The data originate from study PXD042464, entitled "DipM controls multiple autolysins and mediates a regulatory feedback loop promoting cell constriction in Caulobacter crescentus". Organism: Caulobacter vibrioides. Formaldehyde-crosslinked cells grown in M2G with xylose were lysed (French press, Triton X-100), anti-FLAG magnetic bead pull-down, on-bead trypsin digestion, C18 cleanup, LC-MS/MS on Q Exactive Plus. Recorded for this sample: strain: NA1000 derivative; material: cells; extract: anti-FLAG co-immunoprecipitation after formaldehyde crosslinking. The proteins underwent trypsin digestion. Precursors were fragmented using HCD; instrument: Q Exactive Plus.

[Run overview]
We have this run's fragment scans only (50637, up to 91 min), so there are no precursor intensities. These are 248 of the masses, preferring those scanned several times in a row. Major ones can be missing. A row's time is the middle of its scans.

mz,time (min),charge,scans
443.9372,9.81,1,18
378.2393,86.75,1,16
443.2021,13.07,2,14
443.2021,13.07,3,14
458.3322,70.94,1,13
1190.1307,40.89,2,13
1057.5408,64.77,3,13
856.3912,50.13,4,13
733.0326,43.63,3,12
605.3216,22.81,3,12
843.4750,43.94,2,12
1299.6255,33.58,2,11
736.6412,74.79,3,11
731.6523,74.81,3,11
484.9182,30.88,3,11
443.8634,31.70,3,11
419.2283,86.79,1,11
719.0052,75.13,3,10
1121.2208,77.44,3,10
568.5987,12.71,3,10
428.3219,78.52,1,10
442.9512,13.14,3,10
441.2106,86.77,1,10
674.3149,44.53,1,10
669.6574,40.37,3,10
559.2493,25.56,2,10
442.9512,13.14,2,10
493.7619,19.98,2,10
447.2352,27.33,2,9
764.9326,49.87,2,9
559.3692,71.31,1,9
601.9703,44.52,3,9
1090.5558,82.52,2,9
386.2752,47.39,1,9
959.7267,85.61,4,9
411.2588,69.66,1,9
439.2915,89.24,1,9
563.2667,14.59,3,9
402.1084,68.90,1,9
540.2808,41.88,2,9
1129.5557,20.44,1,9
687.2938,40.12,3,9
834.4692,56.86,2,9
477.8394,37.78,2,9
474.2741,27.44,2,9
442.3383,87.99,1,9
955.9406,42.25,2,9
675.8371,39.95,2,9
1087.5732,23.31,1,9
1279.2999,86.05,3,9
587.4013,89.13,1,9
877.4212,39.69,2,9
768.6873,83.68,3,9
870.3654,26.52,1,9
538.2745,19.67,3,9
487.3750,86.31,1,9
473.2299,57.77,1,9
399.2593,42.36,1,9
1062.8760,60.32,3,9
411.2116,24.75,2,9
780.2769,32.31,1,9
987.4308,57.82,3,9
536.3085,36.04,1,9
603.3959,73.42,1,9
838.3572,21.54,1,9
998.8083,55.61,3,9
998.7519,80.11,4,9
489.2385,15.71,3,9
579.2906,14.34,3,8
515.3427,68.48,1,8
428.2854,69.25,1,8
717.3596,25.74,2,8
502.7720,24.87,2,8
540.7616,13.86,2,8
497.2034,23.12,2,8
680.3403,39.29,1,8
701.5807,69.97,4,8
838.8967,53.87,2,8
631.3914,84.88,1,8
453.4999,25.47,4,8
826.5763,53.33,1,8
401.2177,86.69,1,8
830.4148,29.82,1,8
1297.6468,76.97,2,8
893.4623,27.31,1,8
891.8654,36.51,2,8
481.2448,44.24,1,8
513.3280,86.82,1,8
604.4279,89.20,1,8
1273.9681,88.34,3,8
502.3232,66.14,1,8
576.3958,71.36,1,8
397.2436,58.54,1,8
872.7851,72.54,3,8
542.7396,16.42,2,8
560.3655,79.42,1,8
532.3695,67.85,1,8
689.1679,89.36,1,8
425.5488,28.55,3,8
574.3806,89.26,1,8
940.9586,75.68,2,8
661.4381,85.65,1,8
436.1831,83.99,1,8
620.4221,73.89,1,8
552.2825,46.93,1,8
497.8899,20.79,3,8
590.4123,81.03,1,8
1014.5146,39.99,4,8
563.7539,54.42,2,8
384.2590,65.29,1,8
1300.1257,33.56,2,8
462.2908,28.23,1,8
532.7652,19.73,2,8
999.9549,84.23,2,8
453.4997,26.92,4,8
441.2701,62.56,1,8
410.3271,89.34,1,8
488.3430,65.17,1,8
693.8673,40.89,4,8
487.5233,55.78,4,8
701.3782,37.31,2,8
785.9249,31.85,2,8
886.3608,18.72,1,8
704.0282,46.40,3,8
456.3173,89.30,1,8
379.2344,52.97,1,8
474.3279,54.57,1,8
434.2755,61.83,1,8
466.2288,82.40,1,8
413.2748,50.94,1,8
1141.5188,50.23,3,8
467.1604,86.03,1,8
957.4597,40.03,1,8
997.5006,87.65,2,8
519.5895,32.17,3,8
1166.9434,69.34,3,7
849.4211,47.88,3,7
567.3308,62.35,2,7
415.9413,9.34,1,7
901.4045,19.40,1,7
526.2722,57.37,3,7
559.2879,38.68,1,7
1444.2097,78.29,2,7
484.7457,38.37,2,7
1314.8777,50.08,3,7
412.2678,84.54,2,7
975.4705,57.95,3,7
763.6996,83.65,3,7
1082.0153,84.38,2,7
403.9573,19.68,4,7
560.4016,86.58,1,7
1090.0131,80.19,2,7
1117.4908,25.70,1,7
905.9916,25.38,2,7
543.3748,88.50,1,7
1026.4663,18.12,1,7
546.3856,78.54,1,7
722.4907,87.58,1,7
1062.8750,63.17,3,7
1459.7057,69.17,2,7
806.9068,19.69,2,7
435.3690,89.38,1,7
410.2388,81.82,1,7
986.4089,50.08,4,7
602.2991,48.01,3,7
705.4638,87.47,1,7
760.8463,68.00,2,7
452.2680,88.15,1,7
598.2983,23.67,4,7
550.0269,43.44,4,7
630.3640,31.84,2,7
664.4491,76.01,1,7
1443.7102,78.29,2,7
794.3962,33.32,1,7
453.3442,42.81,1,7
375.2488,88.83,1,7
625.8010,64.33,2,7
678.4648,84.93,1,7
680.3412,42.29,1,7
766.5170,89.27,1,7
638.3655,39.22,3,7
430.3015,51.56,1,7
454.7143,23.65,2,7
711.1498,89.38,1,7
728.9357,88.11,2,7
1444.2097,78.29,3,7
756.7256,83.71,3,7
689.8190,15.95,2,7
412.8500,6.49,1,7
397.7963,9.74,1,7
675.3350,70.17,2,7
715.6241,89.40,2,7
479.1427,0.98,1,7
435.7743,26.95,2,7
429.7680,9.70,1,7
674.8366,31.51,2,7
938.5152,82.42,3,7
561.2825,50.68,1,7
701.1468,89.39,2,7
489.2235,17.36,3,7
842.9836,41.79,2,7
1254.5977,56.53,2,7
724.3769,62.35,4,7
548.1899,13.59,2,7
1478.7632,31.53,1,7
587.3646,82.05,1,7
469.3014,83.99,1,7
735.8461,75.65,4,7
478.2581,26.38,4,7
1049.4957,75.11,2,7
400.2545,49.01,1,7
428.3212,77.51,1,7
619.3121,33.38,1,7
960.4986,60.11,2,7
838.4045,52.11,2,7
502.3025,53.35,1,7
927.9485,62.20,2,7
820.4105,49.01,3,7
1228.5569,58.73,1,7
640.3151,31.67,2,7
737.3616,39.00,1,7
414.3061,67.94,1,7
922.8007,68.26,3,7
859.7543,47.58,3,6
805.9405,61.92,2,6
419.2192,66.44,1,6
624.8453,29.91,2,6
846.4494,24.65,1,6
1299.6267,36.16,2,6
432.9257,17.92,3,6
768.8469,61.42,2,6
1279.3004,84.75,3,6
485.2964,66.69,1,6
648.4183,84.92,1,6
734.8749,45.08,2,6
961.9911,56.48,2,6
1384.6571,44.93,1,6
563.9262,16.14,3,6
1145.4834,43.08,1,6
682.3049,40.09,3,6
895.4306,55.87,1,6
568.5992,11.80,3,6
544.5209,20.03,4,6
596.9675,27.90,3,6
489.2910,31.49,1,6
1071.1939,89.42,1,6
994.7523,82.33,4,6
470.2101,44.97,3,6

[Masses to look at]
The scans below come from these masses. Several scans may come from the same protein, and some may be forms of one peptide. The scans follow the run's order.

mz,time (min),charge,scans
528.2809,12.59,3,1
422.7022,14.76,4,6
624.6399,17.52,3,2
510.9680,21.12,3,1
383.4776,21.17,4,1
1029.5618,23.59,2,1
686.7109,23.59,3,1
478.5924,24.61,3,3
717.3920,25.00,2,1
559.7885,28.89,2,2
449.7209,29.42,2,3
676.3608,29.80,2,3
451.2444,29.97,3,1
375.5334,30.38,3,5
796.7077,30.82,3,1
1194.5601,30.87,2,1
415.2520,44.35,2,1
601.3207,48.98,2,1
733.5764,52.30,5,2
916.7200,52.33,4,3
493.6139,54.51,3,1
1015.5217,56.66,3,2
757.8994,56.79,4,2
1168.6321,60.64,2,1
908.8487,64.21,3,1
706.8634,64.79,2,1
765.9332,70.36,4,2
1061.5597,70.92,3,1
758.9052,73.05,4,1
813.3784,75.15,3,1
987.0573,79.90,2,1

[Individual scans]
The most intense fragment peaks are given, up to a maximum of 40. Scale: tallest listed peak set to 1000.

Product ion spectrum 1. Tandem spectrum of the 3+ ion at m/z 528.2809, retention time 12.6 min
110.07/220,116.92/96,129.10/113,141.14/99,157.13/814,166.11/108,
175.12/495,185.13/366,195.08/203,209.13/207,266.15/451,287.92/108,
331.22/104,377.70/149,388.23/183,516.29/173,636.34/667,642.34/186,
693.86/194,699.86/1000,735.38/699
Match: unidentified

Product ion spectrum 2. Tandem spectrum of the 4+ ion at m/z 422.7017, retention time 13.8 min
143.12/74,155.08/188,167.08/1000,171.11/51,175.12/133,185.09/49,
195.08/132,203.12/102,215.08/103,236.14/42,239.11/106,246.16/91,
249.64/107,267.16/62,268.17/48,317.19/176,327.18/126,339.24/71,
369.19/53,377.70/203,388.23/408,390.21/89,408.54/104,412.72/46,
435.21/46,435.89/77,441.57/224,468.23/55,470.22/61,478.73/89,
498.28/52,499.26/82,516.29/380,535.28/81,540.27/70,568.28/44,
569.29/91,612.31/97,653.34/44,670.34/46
Match: no reliable match

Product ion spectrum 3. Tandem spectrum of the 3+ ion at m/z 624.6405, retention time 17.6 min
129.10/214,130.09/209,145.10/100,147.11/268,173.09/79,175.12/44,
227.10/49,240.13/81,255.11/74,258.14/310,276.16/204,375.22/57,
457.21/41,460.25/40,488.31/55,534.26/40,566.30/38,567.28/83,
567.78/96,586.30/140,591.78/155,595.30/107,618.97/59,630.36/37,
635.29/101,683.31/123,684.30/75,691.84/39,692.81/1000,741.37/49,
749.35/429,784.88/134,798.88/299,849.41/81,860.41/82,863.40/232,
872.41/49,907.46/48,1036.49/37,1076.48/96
Match: DRNAPEERVDSDIVEK (0.99)
From: Small ribosomal subunit protein uS5 (rpsE, B8H4F1)
Assigned peaks: {"y1": 147.11, "y2": 276.16, "y3": 375.22, "y4": 488.31, "y10(2+)": 595.30, "y15(3+)": 586.30, "b4": 457.21, "b6": 683.31, "b9(2+)": 534.26, "b10(2+)": 591.78, "b11(2+)": 635.29, "b12(2+)": 692.81, "b13(2+)": 749.35, "b14(2+)": 798.88, "b15(2+)": 863.40, "y1-H2O": 129.10, "y1-NH3": 130.09, "y2-H2O": 258.14, "b2-NH3": 255.11, "precursor-NH3(3+)": 618.97, "int PE": 227.10}

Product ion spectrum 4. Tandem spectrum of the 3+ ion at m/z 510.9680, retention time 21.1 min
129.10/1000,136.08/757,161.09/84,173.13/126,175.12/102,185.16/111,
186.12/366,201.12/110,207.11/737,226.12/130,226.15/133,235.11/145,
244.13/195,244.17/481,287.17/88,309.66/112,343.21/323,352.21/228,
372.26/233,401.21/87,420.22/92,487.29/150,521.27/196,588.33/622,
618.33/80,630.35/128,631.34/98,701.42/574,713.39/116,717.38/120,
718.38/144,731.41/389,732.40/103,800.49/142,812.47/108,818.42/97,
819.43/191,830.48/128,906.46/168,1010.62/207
Match: AYGKTPLVLTDKPK (0.99)
From: Parvulin-like PPIase (CCNA_01971, A0A0H3C975)
Assigned peaks: {"y2": 244.17, "y3": 372.26, "y4": 487.29, "y5": 588.33, "y6": 701.42, "y7": 800.49, "y9": 1010.62, "b2": 235.11, "b4": 420.22, "b5": 521.27, "b6": 618.33, "b6(2+)": 309.66, "b7": 731.41, "b8": 830.48, "y1-H2O": 129.10, "y2-H2O": 226.15, "b7-H2O": 713.39, "b8-H2O": 812.47, "a2": 207.11, "int GK": 186.12, "int DK": 244.13, "int GKT": 287.17, "imm Y": 136.08}

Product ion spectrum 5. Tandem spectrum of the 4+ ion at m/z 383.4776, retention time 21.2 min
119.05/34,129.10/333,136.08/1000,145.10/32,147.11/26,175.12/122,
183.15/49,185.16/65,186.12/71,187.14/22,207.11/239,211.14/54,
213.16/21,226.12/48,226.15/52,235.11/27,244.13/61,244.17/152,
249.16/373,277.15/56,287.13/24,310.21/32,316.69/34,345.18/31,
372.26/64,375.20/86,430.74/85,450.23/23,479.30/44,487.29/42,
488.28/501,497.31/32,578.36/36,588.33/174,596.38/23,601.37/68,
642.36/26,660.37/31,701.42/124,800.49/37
The same neutral mass as scan 4, in a different charge state and at about the same time. Recurring here: that scan's b2, y2, y3, y4, y5, y6 and y7.
Match: AYGKTPLVLTDKPK (0.99)
From: Parvulin-like PPIase (CCNA_01971, A0A0H3C975)
Assigned peaks: {"y1": 147.11, "y2": 244.17, "y3": 372.26, "y4": 487.29, "y5": 588.33, "y6": 701.42, "y7": 800.49, "b2": 235.11, "y1-H2O": 129.10, "y2-H2O": 226.15, "a2": 207.11, "int PL-CO": 183.15, "int LV-CO": 185.16, "int GK": 186.12, "int PL": 211.14, "int LV": 213.16, "int DK": 244.13, "int PLV": 310.21, "int TDK": 345.18, "int YGKT": 450.23, "imm Y": 136.08}

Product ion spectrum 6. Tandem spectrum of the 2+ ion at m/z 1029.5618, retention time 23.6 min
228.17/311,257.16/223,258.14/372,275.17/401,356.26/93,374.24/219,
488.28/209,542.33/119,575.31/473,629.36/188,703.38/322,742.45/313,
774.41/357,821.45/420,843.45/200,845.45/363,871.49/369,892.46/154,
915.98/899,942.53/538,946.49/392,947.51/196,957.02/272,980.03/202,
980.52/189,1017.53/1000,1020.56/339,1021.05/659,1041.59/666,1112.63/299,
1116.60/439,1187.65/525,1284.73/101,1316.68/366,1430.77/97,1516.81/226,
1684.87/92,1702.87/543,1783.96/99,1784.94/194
Match: VKKGESLEAVATAAQSNVQK (0.99)
From: Parvulin-like PPIase (CCNA_01971, A0A0H3C975)
Assigned peaks: {"y2": 275.17, "y3": 374.24, "y4": 488.28, "y5": 575.31, "y6": 703.38, "y7": 774.41, "y8": 845.45, "y9": 946.49, "y10": 1017.53, "y11": 1116.60, "y12": 1187.65, "y13": 1316.68, "y15": 1516.81, "y17": 1702.87, "y18(2+)": 915.98, "y19(2+)": 980.03, "b2": 228.17, "b3": 356.26, "b5": 542.33, "b6": 629.36, "b7": 742.45, "b8": 871.49, "b9": 942.53, "b10": 1041.59, "b11": 1112.63, "b13": 1284.73, "b17": 1684.87, "b18": 1783.96, "b18(2+)": 892.46, "y2-H2O": 257.16, "y2-NH3": 258.14, "b19-H2O(2+)": 947.51, "precursor-H2O(2+)": 1020.56, "precursor-NH3(2+)": 1021.05}

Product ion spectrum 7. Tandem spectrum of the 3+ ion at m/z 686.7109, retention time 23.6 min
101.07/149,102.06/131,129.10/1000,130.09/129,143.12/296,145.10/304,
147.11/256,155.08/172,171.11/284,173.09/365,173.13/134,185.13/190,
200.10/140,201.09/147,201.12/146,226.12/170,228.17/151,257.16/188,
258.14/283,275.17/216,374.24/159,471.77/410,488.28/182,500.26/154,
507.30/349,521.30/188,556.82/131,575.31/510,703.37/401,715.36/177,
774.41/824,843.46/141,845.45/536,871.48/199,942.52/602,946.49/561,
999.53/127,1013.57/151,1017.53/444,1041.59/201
Same neutral mass as scan 6, in a different charge state and at about the same time. Shared peaks include scan 6's y3, y4, y5, y6, y7, y8, y9 and y10.
Match: VKKGESLEAVATAAQSNVQK (0.99)
From: Parvulin-like PPIase (CCNA_01971, A0A0H3C975)
Assigned peaks: {"y1": 147.11, "y2": 275.17, "y3": 374.24, "y4": 488.28, "y5": 575.31, "y6": 703.37, "y7": 774.41, "y8": 845.45, "y9": 946.49, "y10": 1017.53, "b2": 228.17, "b8": 871.48, "b9": 942.52, "b9(2+)": 471.77, "b10": 1041.59, "b10(2+)": 521.30, "b11(2+)": 556.82, "y1-H2O": 129.10, "y1-NH3": 130.09, "y2-H2O": 257.16, "y2-NH3": 258.14, "y10-H2O": 999.53, "y10-H2O(2+)": 500.26, "int AV-CO": 143.12, "int AT-CO": 145.10, "int AT-H2O": 155.08, "int AV": 171.11, "int AT": 173.09, "int SL-CO": 173.13, "int AQ": 200.10, "int EA": 201.09, "int SL": 201.12, "imm Q": 101.07, "imm E": 102.06}

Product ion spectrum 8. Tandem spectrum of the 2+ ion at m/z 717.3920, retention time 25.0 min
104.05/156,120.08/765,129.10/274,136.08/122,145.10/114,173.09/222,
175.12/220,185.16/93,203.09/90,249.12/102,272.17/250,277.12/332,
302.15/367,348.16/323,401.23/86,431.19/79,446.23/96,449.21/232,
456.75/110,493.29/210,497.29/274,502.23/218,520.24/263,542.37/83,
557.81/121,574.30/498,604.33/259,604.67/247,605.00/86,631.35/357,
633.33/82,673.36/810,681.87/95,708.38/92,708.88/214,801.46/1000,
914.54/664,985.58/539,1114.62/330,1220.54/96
Match: ATFEALKVQSSPR (0.99)
From: Small ribosomal subunit protein uS5 (rpsE, B8H4F1)
Assigned peaks: {"y1": 175.12, "y2": 272.17, "y4": 446.23, "y5": 574.30, "y6": 673.36, "y7": 801.46, "y7(2+)": 401.23, "y8": 914.54, "y9": 985.58, "y9(2+)": 493.29, "y10": 1114.62, "y10(2+)": 557.81, "y11(2+)": 631.35, "y12(2+)": 681.87, "b2": 173.09, "b4": 449.21, "b5": 520.24, "b6": 633.33, "b3-H2O": 302.15, "b4-H2O": 431.19, "b5-H2O": 502.23, "a2": 145.10, "precursor-H2O(2+)": 708.38, "precursor-NH3(2+)": 708.88, "int TF": 249.12, "int FE": 277.12, "int FEA": 348.16, "imm F": 120.08}

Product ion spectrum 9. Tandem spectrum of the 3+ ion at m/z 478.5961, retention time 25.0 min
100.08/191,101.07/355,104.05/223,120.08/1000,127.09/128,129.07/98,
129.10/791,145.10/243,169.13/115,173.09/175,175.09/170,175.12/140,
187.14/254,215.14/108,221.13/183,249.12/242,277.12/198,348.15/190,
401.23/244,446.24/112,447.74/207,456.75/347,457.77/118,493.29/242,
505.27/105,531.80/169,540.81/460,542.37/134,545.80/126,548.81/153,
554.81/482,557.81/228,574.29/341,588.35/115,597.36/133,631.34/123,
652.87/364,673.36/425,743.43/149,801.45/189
Same neutral mass as scan 8, in a different charge state and at about the same time. Shared peaks include that scan's y4, y5, y6, y7, y7(2+), y9(2+), y10(2+) and y11(2+).
Match: ATFEALKVQSSPR (0.99)
From: Small ribosomal subunit protein uS5 (rpsE, B8H4F1)
Assigned peaks: {"y1": 175.12, "y4": 446.24, "y5": 574.29, "y6": 673.36, "y7": 801.45, "y7(2+)": 401.23, "y8(2+)": 457.77, "y9(2+)": 493.29, "y10(2+)": 557.81, "y11(2+)": 631.34, "b2": 173.09, "y10-H2O(2+)": 548.81, "a2": 145.10, "int FEA": 348.15, "imm Q": 101.07, "imm F": 120.08}

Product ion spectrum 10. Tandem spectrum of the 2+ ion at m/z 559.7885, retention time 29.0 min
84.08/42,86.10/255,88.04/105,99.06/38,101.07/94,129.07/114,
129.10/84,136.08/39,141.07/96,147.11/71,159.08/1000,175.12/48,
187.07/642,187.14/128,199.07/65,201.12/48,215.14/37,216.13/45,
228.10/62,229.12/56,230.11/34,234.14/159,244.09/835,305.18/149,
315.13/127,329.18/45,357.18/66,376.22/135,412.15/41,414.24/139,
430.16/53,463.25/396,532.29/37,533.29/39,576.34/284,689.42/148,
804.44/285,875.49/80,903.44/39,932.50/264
Match: DAGADLISAASK (0.99)
From: Parvulin-like PPIase (CCNA_01971, A0A0H3C975)
Assigned peaks: {"y1": 147.11, "y2": 234.14, "y3": 305.18, "y4": 376.22, "y5": 463.25, "y6": 576.34, "y7": 689.42, "y8": 804.44, "y9": 875.49, "y10": 932.50, "b2": 187.07, "b3": 244.09, "b4": 315.13, "b5": 430.16, "y1-H2O": 129.10, "y2-H2O": 216.13, "b5-H2O": 412.15, "a1": 88.04, "a2": 159.08, "int AG-CO": 101.07, "int AG": 129.07, "int IS": 201.12, "int DL": 229.12, "int SAA": 230.11, "int GADL": 357.18, "imm K-NH3": 84.08, "imm L/I": 86.10}

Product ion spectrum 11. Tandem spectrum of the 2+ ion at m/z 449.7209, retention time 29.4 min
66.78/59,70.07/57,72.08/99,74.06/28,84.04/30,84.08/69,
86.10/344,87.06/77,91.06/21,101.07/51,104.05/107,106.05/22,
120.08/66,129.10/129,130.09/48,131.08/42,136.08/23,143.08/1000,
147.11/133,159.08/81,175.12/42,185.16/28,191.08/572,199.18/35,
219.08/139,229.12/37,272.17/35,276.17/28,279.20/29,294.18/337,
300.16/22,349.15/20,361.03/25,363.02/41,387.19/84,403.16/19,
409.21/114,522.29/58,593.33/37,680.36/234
Match: SMSAIDFK (0.99)
From: Parvulin-like PPIase (CCNA_01971, A0A0H3C975)
Assigned peaks: {"y1": 147.11, "y2": 294.18, "y3": 409.21, "y4": 522.29, "y5": 593.33, "y6": 680.36, "b2": 219.08, "y1-H2O": 129.10, "y1-NH3": 130.09, "y2-H2O": 276.17, "a2": 191.08, "int SA-CO": 131.08, "int SA": 159.08, "int ID": 229.12, "int AID": 300.16, "int SAID": 387.19, "imm K-NH3": 84.08, "imm L/I": 86.10, "imm M": 104.05, "imm F": 120.08}

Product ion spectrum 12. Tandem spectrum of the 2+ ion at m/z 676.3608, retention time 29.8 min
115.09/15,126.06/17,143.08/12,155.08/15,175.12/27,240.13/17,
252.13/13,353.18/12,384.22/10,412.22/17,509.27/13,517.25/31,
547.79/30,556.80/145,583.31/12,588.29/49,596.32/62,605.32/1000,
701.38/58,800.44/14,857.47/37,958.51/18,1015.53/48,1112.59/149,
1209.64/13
Match: AAPPGTGVIAGGPMR (0.99)
From: Small ribosomal subunit protein uS5 (rpsE, B8H4F1)
Assigned peaks: {"y1": 175.12, "y5": 517.25, "y6": 588.29, "y7": 701.38, "y8": 800.44, "y9": 857.47, "y10": 958.51, "y11": 1015.53, "y12": 1112.59, "y12(2+)": 556.80, "y13": 1209.64, "y13(2+)": 605.32, "b2": 143.08, "b3": 240.13, "y12-H2O(2+)": 547.79, "y13-H2O(2+)": 596.32, "a2": 115.09, "int PG": 155.08, "int PPG": 252.13, "int PPGT": 353.18, "int PGTGV": 412.22, "int PPGTGV": 509.27}

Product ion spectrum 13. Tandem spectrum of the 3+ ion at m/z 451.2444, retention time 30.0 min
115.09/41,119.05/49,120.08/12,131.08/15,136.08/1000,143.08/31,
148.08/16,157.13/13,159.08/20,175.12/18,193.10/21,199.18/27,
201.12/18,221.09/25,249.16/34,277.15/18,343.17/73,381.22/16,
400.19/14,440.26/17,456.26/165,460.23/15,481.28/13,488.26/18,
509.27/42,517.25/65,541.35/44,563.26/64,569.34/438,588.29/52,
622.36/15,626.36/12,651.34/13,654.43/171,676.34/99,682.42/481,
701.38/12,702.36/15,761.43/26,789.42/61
Same neutral mass as scan 12, at another charge and at about the same time. Shared peaks include that scan's b2, y1, y5, y6 and y7.
Match: AAPPGTGVIAGGPMR (0.90)
From: Small ribosomal subunit protein uS5 (rpsE, B8H4F1)
Assigned peaks: {"y1": 175.12, "y4": 460.23, "y5": 517.25, "y6": 588.29, "y7": 701.38, "b2": 143.08, "b8": 651.34, "a2": 115.09}

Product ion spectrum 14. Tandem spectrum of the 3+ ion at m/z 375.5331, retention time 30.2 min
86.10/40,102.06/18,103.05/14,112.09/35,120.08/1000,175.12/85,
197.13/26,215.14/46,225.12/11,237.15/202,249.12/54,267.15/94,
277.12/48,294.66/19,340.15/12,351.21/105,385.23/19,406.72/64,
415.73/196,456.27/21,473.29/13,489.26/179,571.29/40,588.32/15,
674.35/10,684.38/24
Match: FFLGDVRDR (0.90)
From: UDP-N-acetylglucosamine 4,6-dehydratase (CCNA_00233, A0A0H3C4S3)
Assigned peaks: {"y1": 175.12, "y7(2+)": 415.73, "y8(2+)": 489.26, "y7-H2O(2+)": 406.72, "a2": 267.15, "imm L/I": 86.10, "imm R-NH3": 112.09, "imm F": 120.08}

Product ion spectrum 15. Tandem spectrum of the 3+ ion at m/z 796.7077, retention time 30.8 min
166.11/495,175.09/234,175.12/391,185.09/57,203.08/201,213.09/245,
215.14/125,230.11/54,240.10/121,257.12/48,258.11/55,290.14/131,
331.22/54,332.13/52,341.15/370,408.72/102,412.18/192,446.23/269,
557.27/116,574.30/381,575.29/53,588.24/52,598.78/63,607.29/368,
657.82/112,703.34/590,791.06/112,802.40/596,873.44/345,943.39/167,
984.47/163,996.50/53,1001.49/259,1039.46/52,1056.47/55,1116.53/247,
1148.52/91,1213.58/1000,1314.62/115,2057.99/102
Match: AMEQQNGTTLTPDQAVEQGVDR (0.99)
From: Parvulin-like PPIase (CCNA_01971, A0A0H3C975)
Assigned peaks: {"y1": 175.12, "y2": 290.14, "y4": 446.23, "y5": 574.30, "y6": 703.34, "y7": 802.40, "y8": 873.44, "y9": 1001.49, "y10": 1116.53, "y11": 1213.58, "y11(2+)": 607.29, "y12": 1314.62, "y12(2+)": 657.82, "b2": 203.08, "b3": 332.13, "b5": 588.24, "y5-NH3": 557.27, "y9-NH3": 984.47, "y11-NH3(2+)": 598.78, "b9-H2O": 943.39, "b10-H2O": 1056.47, "a2": 175.09, "int PD-CO": 185.09, "int PD": 213.09, "int TL": 215.14, "int EQ-CO": 230.11, "int EQ-H2O": 240.10, "int QQ": 257.12, "int EQ": 258.11, "int PDQ": 341.15, "int PDQA": 412.18}

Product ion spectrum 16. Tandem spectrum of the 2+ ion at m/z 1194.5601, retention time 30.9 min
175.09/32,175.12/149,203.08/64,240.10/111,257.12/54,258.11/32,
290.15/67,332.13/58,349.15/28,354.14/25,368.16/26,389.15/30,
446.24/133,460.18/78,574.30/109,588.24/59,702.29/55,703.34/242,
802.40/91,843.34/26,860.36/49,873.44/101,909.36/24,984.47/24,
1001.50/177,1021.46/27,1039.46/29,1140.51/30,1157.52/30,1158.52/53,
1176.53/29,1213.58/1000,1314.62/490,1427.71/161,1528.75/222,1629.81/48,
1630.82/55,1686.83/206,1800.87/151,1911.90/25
Same neutral mass as scan 15, at another charge and at about the same time. Shared peaks include scan 15's y4, y5, y6, y7, y8, y9, y11 and y12.
Match: AMEQQNGTTLTPDQAVEQGVDR (0.99)
From: Parvulin-like PPIase (CCNA_01971, A0A0H3C975)
Assigned peaks: {"y1": 175.12, "y2": 290.15, "y4": 446.24, "y5": 574.30, "y6": 703.34, "y7": 802.40, "y8": 873.44, "y9": 1001.50, "y11": 1213.58, "y12": 1314.62, "y13": 1427.71, "y14": 1528.75, "y15": 1629.81, "y16": 1686.83, "y17": 1800.87, "b2": 203.08, "b3": 332.13, "b4": 460.18, "b5": 588.24, "b6": 702.29, "b8": 860.36, "y9-NH3": 984.47, "y18-NH3": 1911.90, "b8-NH3": 843.34, "b11-H2O": 1157.52, "b11-NH3": 1158.52, "a2": 175.09, "int EQ-H2O": 240.10, "int QQ": 257.12, "int EQ": 258.11, "int MEQ": 389.15, "y15 iso1": 1630.82}

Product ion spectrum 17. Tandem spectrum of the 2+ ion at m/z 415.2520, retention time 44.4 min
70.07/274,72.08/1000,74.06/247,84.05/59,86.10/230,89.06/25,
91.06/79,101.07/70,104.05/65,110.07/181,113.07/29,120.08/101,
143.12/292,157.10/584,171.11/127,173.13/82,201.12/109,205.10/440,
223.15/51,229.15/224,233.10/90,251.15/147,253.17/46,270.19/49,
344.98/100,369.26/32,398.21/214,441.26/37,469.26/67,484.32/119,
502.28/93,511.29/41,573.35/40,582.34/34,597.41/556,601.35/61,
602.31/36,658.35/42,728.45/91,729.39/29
Match: TMIRVPL (0.95)
From: Small ribosomal subunit protein uS5 (rpsE, B8H4F1)
Assigned peaks: {"y2": 229.15, "y4": 484.32, "y5": 597.41, "y6": 728.45, "b2": 233.10, "b4": 502.28, "b5": 601.35, "a1": 74.06, "a2": 205.10, "a5": 573.35, "int IR": 270.19, "int IRV": 369.26, "imm P": 70.07, "imm V": 72.08, "imm L/I": 86.10, "imm M": 104.05}

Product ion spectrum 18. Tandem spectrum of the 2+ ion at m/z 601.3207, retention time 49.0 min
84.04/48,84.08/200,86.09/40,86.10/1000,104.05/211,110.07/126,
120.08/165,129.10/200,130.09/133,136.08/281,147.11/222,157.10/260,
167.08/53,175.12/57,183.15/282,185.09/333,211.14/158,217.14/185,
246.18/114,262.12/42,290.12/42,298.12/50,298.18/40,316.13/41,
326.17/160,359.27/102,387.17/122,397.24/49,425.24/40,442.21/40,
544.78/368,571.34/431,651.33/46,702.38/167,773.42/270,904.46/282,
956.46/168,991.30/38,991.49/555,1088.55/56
Match: IPSMAMPDLVK (0.99)
From: UDP-N-acetylglucosamine 4,6-dehydratase (CCNA_00233, A0A0H3C4S3)
Assigned peaks: {"y1": 147.11, "y2": 246.18, "y3": 359.27, "y5": 571.34, "y6": 702.38, "y7": 773.42, "y8": 904.46, "y9": 991.49, "y10": 1088.55, "y10(2+)": 544.78, "b2": 211.14, "b3": 298.18, "b9": 956.46, "y1-H2O": 129.10, "y1-NH3": 130.09, "a2": 183.15, "int PS-CO": 157.10, "int PS-H2O": 167.08, "int PS": 185.09, "int SMA": 290.12, "int PSM-H2O": 298.12, "int PSM": 316.13, "int PDL": 326.17, "int PSMA": 387.17, "int PDLV": 425.24, "imm K-NH3": 84.08, "imm L/I": 86.10, "imm M": 104.05}

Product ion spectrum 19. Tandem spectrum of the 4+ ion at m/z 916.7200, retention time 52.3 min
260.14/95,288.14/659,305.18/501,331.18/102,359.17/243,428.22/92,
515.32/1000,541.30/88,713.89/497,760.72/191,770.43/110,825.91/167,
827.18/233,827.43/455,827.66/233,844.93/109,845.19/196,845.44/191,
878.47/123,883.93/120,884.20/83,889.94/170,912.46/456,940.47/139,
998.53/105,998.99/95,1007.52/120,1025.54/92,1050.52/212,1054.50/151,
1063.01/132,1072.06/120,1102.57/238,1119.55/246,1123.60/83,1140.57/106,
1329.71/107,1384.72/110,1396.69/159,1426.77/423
Match: MGVAPSDKLVADTVHEQMSQLPPTTRPFDPITGK (0.90)
From: Parvulin-like PPIase (CCNA_01971, A0A0H3C975)
Assigned peaks: {"y3": 305.18, "y5": 515.32, "y12": 1329.71, "y13": 1426.77, "y13(2+)": 713.89, "y14(2+)": 770.43, "y18(2+)": 1007.52, "y20(2+)": 1140.57, "y20(3+)": 760.72, "y22(3+)": 827.43, "y30(3+)": 1102.57, "y31(4+)": 844.93, "b3": 288.14, "b4": 359.17, "b10": 998.53, "b14": 1384.72, "b16(2+)": 825.91, "b17(2+)": 889.94, "b20(2+)": 1063.01, "b21(2+)": 1119.55, "b29(3+)": 1050.52, "b20-NH3(2+)": 1054.50, "a3": 260.14, "a4": 331.18, "precursor-NH3(4+)": 912.46, "int PSDK": 428.22, "int PSDKL": 541.30}

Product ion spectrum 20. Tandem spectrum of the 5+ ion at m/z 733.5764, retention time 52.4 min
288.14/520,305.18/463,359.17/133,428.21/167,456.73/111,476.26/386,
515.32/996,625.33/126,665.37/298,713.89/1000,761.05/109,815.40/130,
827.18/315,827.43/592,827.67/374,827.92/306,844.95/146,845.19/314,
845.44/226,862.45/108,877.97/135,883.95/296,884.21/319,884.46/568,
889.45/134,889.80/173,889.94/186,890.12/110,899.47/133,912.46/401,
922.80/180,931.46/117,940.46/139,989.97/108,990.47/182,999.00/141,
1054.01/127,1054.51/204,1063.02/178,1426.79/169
Same neutral mass as scan 19, in a different charge state and at about the same time. Recurring here: scan 19's b4, b17(2+), b20(2+), y3, y5, y13, y13(2+) and y22(3+).
Match: MGVAPSDKLVADTVHEQMSQLPPTTRPFDPITGK (0.90)
From: Parvulin-like PPIase (CCNA_01971, A0A0H3C975)
Assigned peaks: {"y3": 305.18, "y5": 515.32, "y12(2+)": 665.37, "y13": 1426.79, "y13(2+)": 713.89, "y13(3+)": 476.26, "y16(2+)": 877.97, "y22(3+)": 827.43, "y24(3+)": 889.45, "b3": 288.14, "b4": 359.17, "b9": 899.47, "b17(2+)": 889.94, "b20(2+)": 1063.02, "b19-H2O(2+)": 989.97, "b19-NH3(2+)": 990.47, "b20-H2O(2+)": 1054.01, "int PSDK": 428.21, "b20-H2O(2+) iso1": 1054.51}

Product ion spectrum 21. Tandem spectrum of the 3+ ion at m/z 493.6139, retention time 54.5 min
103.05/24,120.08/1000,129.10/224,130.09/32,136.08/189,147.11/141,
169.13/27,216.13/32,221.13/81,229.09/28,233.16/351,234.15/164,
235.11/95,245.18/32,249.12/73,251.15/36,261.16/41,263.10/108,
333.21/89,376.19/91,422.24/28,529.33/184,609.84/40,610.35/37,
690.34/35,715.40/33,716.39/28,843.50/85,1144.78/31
Match: FLDFLKADPVVSK (0.99)
From: Adenylosuccinate lyase (CCNA_02572, A0A0H3CCG5)
Assigned peaks: {"y1": 147.11, "y2": 234.15, "y3": 333.21, "y5": 529.33, "y7": 715.40, "y8": 843.50, "y11(2+)": 609.84, "b2": 261.16, "b3": 376.19, "y1-H2O": 129.10, "y1-NH3": 130.09, "y2-H2O": 216.13, "a2": 233.16, "int DF-CO": 235.11, "int DF": 263.10, "imm F": 120.08}

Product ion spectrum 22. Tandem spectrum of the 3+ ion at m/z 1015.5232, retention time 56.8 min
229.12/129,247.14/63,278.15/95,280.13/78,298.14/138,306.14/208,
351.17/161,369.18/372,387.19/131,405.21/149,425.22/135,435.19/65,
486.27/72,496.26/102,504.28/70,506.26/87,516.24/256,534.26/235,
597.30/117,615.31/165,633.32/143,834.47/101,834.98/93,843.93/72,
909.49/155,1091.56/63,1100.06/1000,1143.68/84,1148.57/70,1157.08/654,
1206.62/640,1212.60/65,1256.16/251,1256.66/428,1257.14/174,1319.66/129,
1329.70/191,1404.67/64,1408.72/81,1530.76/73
Match: EVSAFVVNPSTVQRPNPPTDAQLTAFMK (0.99)
From: Parvulin-like PPIase (CCNA_01971, A0A0H3C975)
Assigned peaks: {"y2": 278.15, "y3": 425.22, "y4": 496.26, "y5": 597.30, "y8": 909.49, "y12": 1319.66, "y14": 1530.76, "y15(2+)": 843.93, "y20(2+)": 1100.06, "y21(2+)": 1157.08, "y22(2+)": 1206.62, "y23(2+)": 1256.16, "y24(2+)": 1329.70, "y26(2+)": 1408.72, "b2": 229.12, "b4": 387.19, "b5": 534.26, "b6": 633.32, "y20-NH3(2+)": 1091.56, "y21-NH3(2+)": 1148.57, "b3-H2O": 298.14, "b4-H2O": 369.18, "b5-H2O": 516.24, "b6-H2O": 615.31, "a5": 506.26, "int FV": 247.14, "int SAF": 306.14, "int VSAF": 405.21, "y23(2+) iso1": 1256.66}

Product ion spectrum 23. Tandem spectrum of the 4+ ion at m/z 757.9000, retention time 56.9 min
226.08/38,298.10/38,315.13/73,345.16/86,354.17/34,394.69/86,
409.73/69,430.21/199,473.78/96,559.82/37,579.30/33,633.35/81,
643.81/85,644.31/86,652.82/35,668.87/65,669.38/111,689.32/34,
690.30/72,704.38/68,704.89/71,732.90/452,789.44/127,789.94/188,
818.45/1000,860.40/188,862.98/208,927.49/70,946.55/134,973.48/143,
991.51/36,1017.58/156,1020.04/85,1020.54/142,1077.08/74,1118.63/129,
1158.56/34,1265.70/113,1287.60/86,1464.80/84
Match: QNAQQHVALGQEFLGAAFTAKPGAVFTAR (0.99)
From: Parvulin-like PPIase (CCNA_01971, A0A0H3C975)
Assigned peaks: {"y8": 818.45, "y8(2+)": 409.73, "y9": 946.55, "y9(2+)": 473.78, "y10": 1017.58, "y11": 1118.63, "y11(2+)": 559.82, "y12": 1265.70, "y12(2+)": 633.35, "y13(2+)": 668.87, "y14(2+)": 704.38, "y15": 1464.80, "y15(2+)": 732.90, "y16(2+)": 789.44, "y17(2+)": 862.98, "y18(2+)": 927.49, "y20(2+)": 1020.04, "b12(2+)": 652.82, "b2-NH3": 226.08, "b6-H2O": 689.32, "b6-H2O(2+)": 345.16, "b7-H2O(2+)": 394.69, "b8-NH3": 860.40, "b8-H2O(2+)": 430.21, "b9-NH3": 973.48, "b11-NH3": 1158.56, "b11-H2O(2+)": 579.30, "b12-NH3": 1287.60, "b12-H2O(2+)": 643.81, "b12-NH3(2+)": 644.31, "int GQE": 315.13, "y14(2+) iso1": 704.89, "y16(2+) iso1": 789.94, "y20(2+) iso1": 1020.54}

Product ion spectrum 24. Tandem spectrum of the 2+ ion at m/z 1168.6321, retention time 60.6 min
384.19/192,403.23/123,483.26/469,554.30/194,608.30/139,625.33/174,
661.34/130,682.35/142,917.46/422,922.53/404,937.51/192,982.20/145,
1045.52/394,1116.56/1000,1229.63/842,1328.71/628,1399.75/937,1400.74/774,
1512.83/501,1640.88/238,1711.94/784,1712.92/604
Match: AAPTANVAQIAVLAQGQAANGLMR (0.90)
From: Parvulin-like PPIase (CCNA_01971, A0A0H3C975)
Assigned peaks: {"y6": 661.34, "y9": 917.46, "y10": 1045.52, "y11": 1116.56, "y12": 1229.63, "y13": 1328.71, "y14": 1399.75, "y15": 1512.83, "y16": 1640.88, "y17": 1711.94, "b7": 625.33, "b10": 937.51, "b7-NH3": 608.30, "int PTAN": 384.19, "int PTANV": 483.26, "int PTANVA": 554.30}

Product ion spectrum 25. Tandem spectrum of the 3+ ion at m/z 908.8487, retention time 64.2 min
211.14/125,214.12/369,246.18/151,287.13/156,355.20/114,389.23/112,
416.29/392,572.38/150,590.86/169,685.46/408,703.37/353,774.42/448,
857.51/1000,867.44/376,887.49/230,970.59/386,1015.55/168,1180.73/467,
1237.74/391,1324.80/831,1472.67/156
Match: KVADAAFALQTGQVSGPIIGDLGVAVVK (0.90)
From: Parvulin-like PPIase (CCNA_01971, A0A0H3C975)
Assigned peaks: {"y2": 246.18, "y4": 416.29, "y6": 572.38, "y7": 685.46, "y9": 857.51, "y10": 970.59, "y12": 1180.73, "y12(2+)": 590.86, "y13": 1237.74, "y14": 1324.80, "b7": 703.37, "b8": 774.42, "b9": 887.49, "b10": 1015.55, "b2-NH3": 211.14, "int QTG": 287.13, "int SGPI": 355.20}

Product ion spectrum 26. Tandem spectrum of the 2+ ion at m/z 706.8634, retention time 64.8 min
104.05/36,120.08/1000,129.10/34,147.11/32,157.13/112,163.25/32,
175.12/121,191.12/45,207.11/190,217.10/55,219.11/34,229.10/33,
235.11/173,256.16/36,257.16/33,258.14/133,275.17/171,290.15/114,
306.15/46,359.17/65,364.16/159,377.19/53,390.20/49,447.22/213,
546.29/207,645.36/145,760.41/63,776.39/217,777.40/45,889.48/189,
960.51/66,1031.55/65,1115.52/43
Match: FSFAALMVVGDQK (0.99)
From: Small ribosomal subunit protein uS5 (rpsE, B8H4F1)
Assigned peaks: {"y1": 147.11, "y2": 275.17, "y3": 390.20, "y4": 447.22, "y5": 546.29, "y6": 645.36, "y7": 776.39, "y8": 889.48, "y9": 960.51, "y10": 1031.55, "b2": 235.11, "y1-H2O": 129.10, "y2-H2O": 257.16, "y2-NH3": 258.14, "b2-H2O": 217.10, "b3-H2O": 364.16, "a2": 207.11, "int FA-CO": 191.12, "int FA": 219.11, "int AAL": 256.16, "int FAA": 290.15, "int SFA": 306.15, "imm M": 104.05, "imm F": 120.08}

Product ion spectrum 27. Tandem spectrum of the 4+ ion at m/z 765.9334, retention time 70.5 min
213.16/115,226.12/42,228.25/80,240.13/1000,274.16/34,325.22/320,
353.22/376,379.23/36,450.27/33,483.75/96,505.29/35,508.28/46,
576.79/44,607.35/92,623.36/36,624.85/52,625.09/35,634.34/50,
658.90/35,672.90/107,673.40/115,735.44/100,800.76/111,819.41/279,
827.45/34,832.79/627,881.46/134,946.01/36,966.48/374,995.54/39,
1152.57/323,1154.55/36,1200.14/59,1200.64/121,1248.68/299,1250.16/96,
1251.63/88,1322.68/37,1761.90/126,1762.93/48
Match: IVPAALPPLAEVKPQLTAVWFGQEMAKR (0.90)
From: Parvulin-like PPIase (CCNA_01971, A0A0H3C975)
Assigned peaks: {"y4": 505.29, "y5": 634.34, "y7": 819.41, "y8": 966.48, "y8(2+)": 483.75, "y9": 1152.57, "y9(2+)": 576.79, "y10": 1251.63, "y11": 1322.68, "y15": 1761.90, "y15(2+)": 881.46, "y21(2+)": 1200.14, "y22(2+)": 1248.68, "y22(3+)": 832.79, "b2": 213.16, "int PQ": 226.12, "int PAA": 240.13, "int VKP": 325.22, "int PAAL": 353.22, "int ALPP": 379.23, "int PAALP": 450.27, "int PPLAE": 508.28, "int PPLAEV": 607.35, "y21(2+) iso1": 1200.64}

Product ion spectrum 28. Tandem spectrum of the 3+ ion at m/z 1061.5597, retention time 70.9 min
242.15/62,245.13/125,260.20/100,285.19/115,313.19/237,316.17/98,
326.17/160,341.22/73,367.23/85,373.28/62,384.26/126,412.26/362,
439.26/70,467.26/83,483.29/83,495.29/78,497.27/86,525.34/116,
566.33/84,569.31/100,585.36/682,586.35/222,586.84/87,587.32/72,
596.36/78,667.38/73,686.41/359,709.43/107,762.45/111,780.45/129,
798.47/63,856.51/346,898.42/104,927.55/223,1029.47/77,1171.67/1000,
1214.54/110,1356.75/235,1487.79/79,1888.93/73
Match: AGALVITTAPVTAQGTDQMGQPFAGLTPDIIK (0.90)
From: Parvulin-like PPIase (CCNA_01971, A0A0H3C975)
Assigned peaks: {"y2": 260.20, "y3": 373.28, "y5": 585.36, "y6": 686.41, "y8": 856.51, "y9": 927.55, "y11": 1171.67, "y13": 1356.75, "y14": 1487.79, "b4": 313.19, "b5": 412.26, "b6": 525.34, "b9": 798.47, "b8-H2O": 709.43, "a4": 285.19, "a5": 384.26, "int GAL": 242.15, "int PF": 245.13, "int PFA": 316.17, "int PDI": 326.17, "int GALV": 341.22, "int PDII": 439.26, "int PVTAQ": 497.27, "int PFAGLT": 587.32}

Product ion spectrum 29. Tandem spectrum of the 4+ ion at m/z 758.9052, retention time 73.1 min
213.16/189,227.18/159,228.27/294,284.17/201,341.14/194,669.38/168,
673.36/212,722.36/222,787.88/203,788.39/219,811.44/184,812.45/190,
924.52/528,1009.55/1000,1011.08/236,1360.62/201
Match: VLMDESLVQPGEGEVIADLIIAAHADAKK (0.60)
From: Nucleoid-associated protein CCNA_00269 (CCNA_00269, B8GYD9), if the peptide is right
Assigned peaks: {"y6": 669.38, "y8": 811.44, "y9": 924.52, "y20(2+)": 1009.55, "y20(3+)": 673.36, "b2": 213.16, "b7": 788.39, "int LI": 227.18, "int PGEG": 341.14, "y8 iso1": 812.45}

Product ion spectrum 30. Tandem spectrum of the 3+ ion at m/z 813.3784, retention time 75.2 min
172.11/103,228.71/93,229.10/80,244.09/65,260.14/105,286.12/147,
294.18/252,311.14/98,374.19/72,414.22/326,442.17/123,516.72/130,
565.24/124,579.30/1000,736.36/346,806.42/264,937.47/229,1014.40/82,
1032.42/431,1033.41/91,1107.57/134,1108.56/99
Match: QAQMMQDAAGPMAGLMGGLPGMKF (0.90)
From: Nucleoid-associated protein CCNA_00269 (CCNA_00269, B8GYD9)
Assigned peaks: {"y2": 294.18, "y5": 579.30, "y8": 806.42, "y9": 937.47, "y11": 1107.57, "b10": 1032.42, "b3-NH3": 311.14, "b4-NH3": 442.17, "b10-H2O": 1014.40, "a2": 172.11, "int PM": 229.10, "int QD": 244.09, "int MK": 260.14, "int GPM": 286.12, "int PGMK": 414.22}

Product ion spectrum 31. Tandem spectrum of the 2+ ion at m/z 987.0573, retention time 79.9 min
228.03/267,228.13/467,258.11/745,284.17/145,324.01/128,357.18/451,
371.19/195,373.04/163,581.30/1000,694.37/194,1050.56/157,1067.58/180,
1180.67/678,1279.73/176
Match: (-17.03)-QIVQELVLQESLAAALHK (0.90)
From: Parvulin-like PPIase (CCNA_01971, A0A0H3C975)
Assigned peaks: {"y2": 284.17, "y10": 1067.58, "y11": 1180.67, "y12": 1279.73, "b5": 581.30, "b6": 694.37, "y10-NH3": 1050.56, "int VQ": 228.13, "int QE": 258.11, "int VQE": 357.18, "int QEL": 371.19}

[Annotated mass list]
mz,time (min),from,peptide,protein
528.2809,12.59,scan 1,unlabelled,-
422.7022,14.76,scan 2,unlabelled,-
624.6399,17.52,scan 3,DRNAPEERVDSDIVEK,rpsE
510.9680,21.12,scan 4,AYGKTPLVLTDKPK,Parvulin-like PPIase (A0A0H3C975)
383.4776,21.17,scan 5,AYGKTPLVLTDKPK,Parvulin-like PPIase (A0A0H3C975)
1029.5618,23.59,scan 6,VKKGESLEAVATAAQSNVQK,Parvulin-like PPIase (A0A0H3C975)
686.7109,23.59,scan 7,VKKGESLEAVATAAQSNVQK,Parvulin-like PPIase (A0A0H3C975)
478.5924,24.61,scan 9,ATFEALKVQSSPR,rpsE
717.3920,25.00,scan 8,ATFEALKVQSSPR,rpsE
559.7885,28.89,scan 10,DAGADLISAASK,Parvulin-like PPIase (A0A0H3C975)
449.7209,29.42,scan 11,SMSAIDFK,Parvulin-like PPIase (A0A0H3C975)
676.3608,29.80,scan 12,AAPPGTGVIAGGPMR,rpsE
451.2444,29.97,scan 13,AAPPGTGVIAGGPMR,rpsE
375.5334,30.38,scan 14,FFLGDVRDR,"UDP-N-acetylglucosamine 4,6-dehydratase (A0A0H3C4S3)"
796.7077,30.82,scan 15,AMEQQNGTTLTPDQAVEQGVDR,Parvulin-like PPIase (A0A0H3C975)
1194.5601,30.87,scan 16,AMEQQNGTTLTPDQAVEQGVDR,Parvulin-like PPIase (A0A0H3C975)
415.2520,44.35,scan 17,TMIRVPL,rpsE
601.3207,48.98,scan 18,IPSMAMPDLVK,"UDP-N-acetylglucosamine 4,6-dehydratase (A0A0H3C4S3)"
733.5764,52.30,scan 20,MGVAPSDKLVADTVHEQMSQLPPTTRPFDPITGK,Parvulin-like PPIase (A0A0H3C975)
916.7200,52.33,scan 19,MGVAPSDKLVADTVHEQMSQLPPTTRPFDPITGK,Parvulin-like PPIase (A0A0H3C975)
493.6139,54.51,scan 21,FLDFLKADPVVSK,Adenylosuccinate lyase (A0A0H3CCG5)
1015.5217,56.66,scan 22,EVSAFVVNPSTVQRPNPPTDAQLTAFMK,Parvulin-like PPIase (A0A0H3C975)
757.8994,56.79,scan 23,QNAQQHVALGQEFLGAAFTAKPGAVFTAR,Parvulin-like PPIase (A0A0H3C975)
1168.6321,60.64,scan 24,AAPTANVAQIAVLAQGQAANGLMR,Parvulin-like PPIase (A0A0H3C975)
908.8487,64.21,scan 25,KVADAAFALQTGQVSGPIIGDLGVAVVK,Parvulin-like PPIase (A0A0H3C975)
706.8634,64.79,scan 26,FSFAALMVVGDQK,rpsE
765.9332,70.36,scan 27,IVPAALPPLAEVKPQLTAVWFGQEMAKR,Parvulin-like PPIase (A0A0H3C975)
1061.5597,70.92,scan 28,AGALVITTAPVTAQGTDQMGQPFAGLTPDIIK,Parvulin-like PPIase (A0A0H3C975)
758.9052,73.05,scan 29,VLMDESLVQPGEGEVIADLIIAAHADAKK (uncertain),"CCNA_00269, if the peptide is right"
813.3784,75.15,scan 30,QAQMMQDAAGPMAGLMGGLPGMKF,CCNA_00269
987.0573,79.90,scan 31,(-17.03)-QIVQELVLQESLAAALHK,Parvulin-like PPIase (A0A0H3C975)

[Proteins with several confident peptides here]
- Scans 3, 8, 9, 12, 13, 17 and 26: 5 peptides of Small ribosomal subunit protein uS5 (rpsE, B8H4F1). These scans cover residues 19-34, 51-63, 90-96, 119-133 and 160-172 of its 201 residues.
- Scans 4, 5, 6, 7, 10, 11, 15, 16, 19, 20, 22, 23, 24, 25, 27, 28 and 31: 13 peptides of Parvulin-like PPIase (CCNA_01971, A0A0H3C975). These scans cover residues 49-56, 65-138, 198-225, 309-322, 329-356, 400-443, 472-499, 511-530, 538-566 and 584-607 of its 654 residues.
- Scans 14 and 18: 2 peptides of UDP-N-acetylglucosamine 4,6-dehydratase (CCNA_00233, A0A0H3C4S3). These scans cover residues 73-81 and 244-254 of its 345 residues.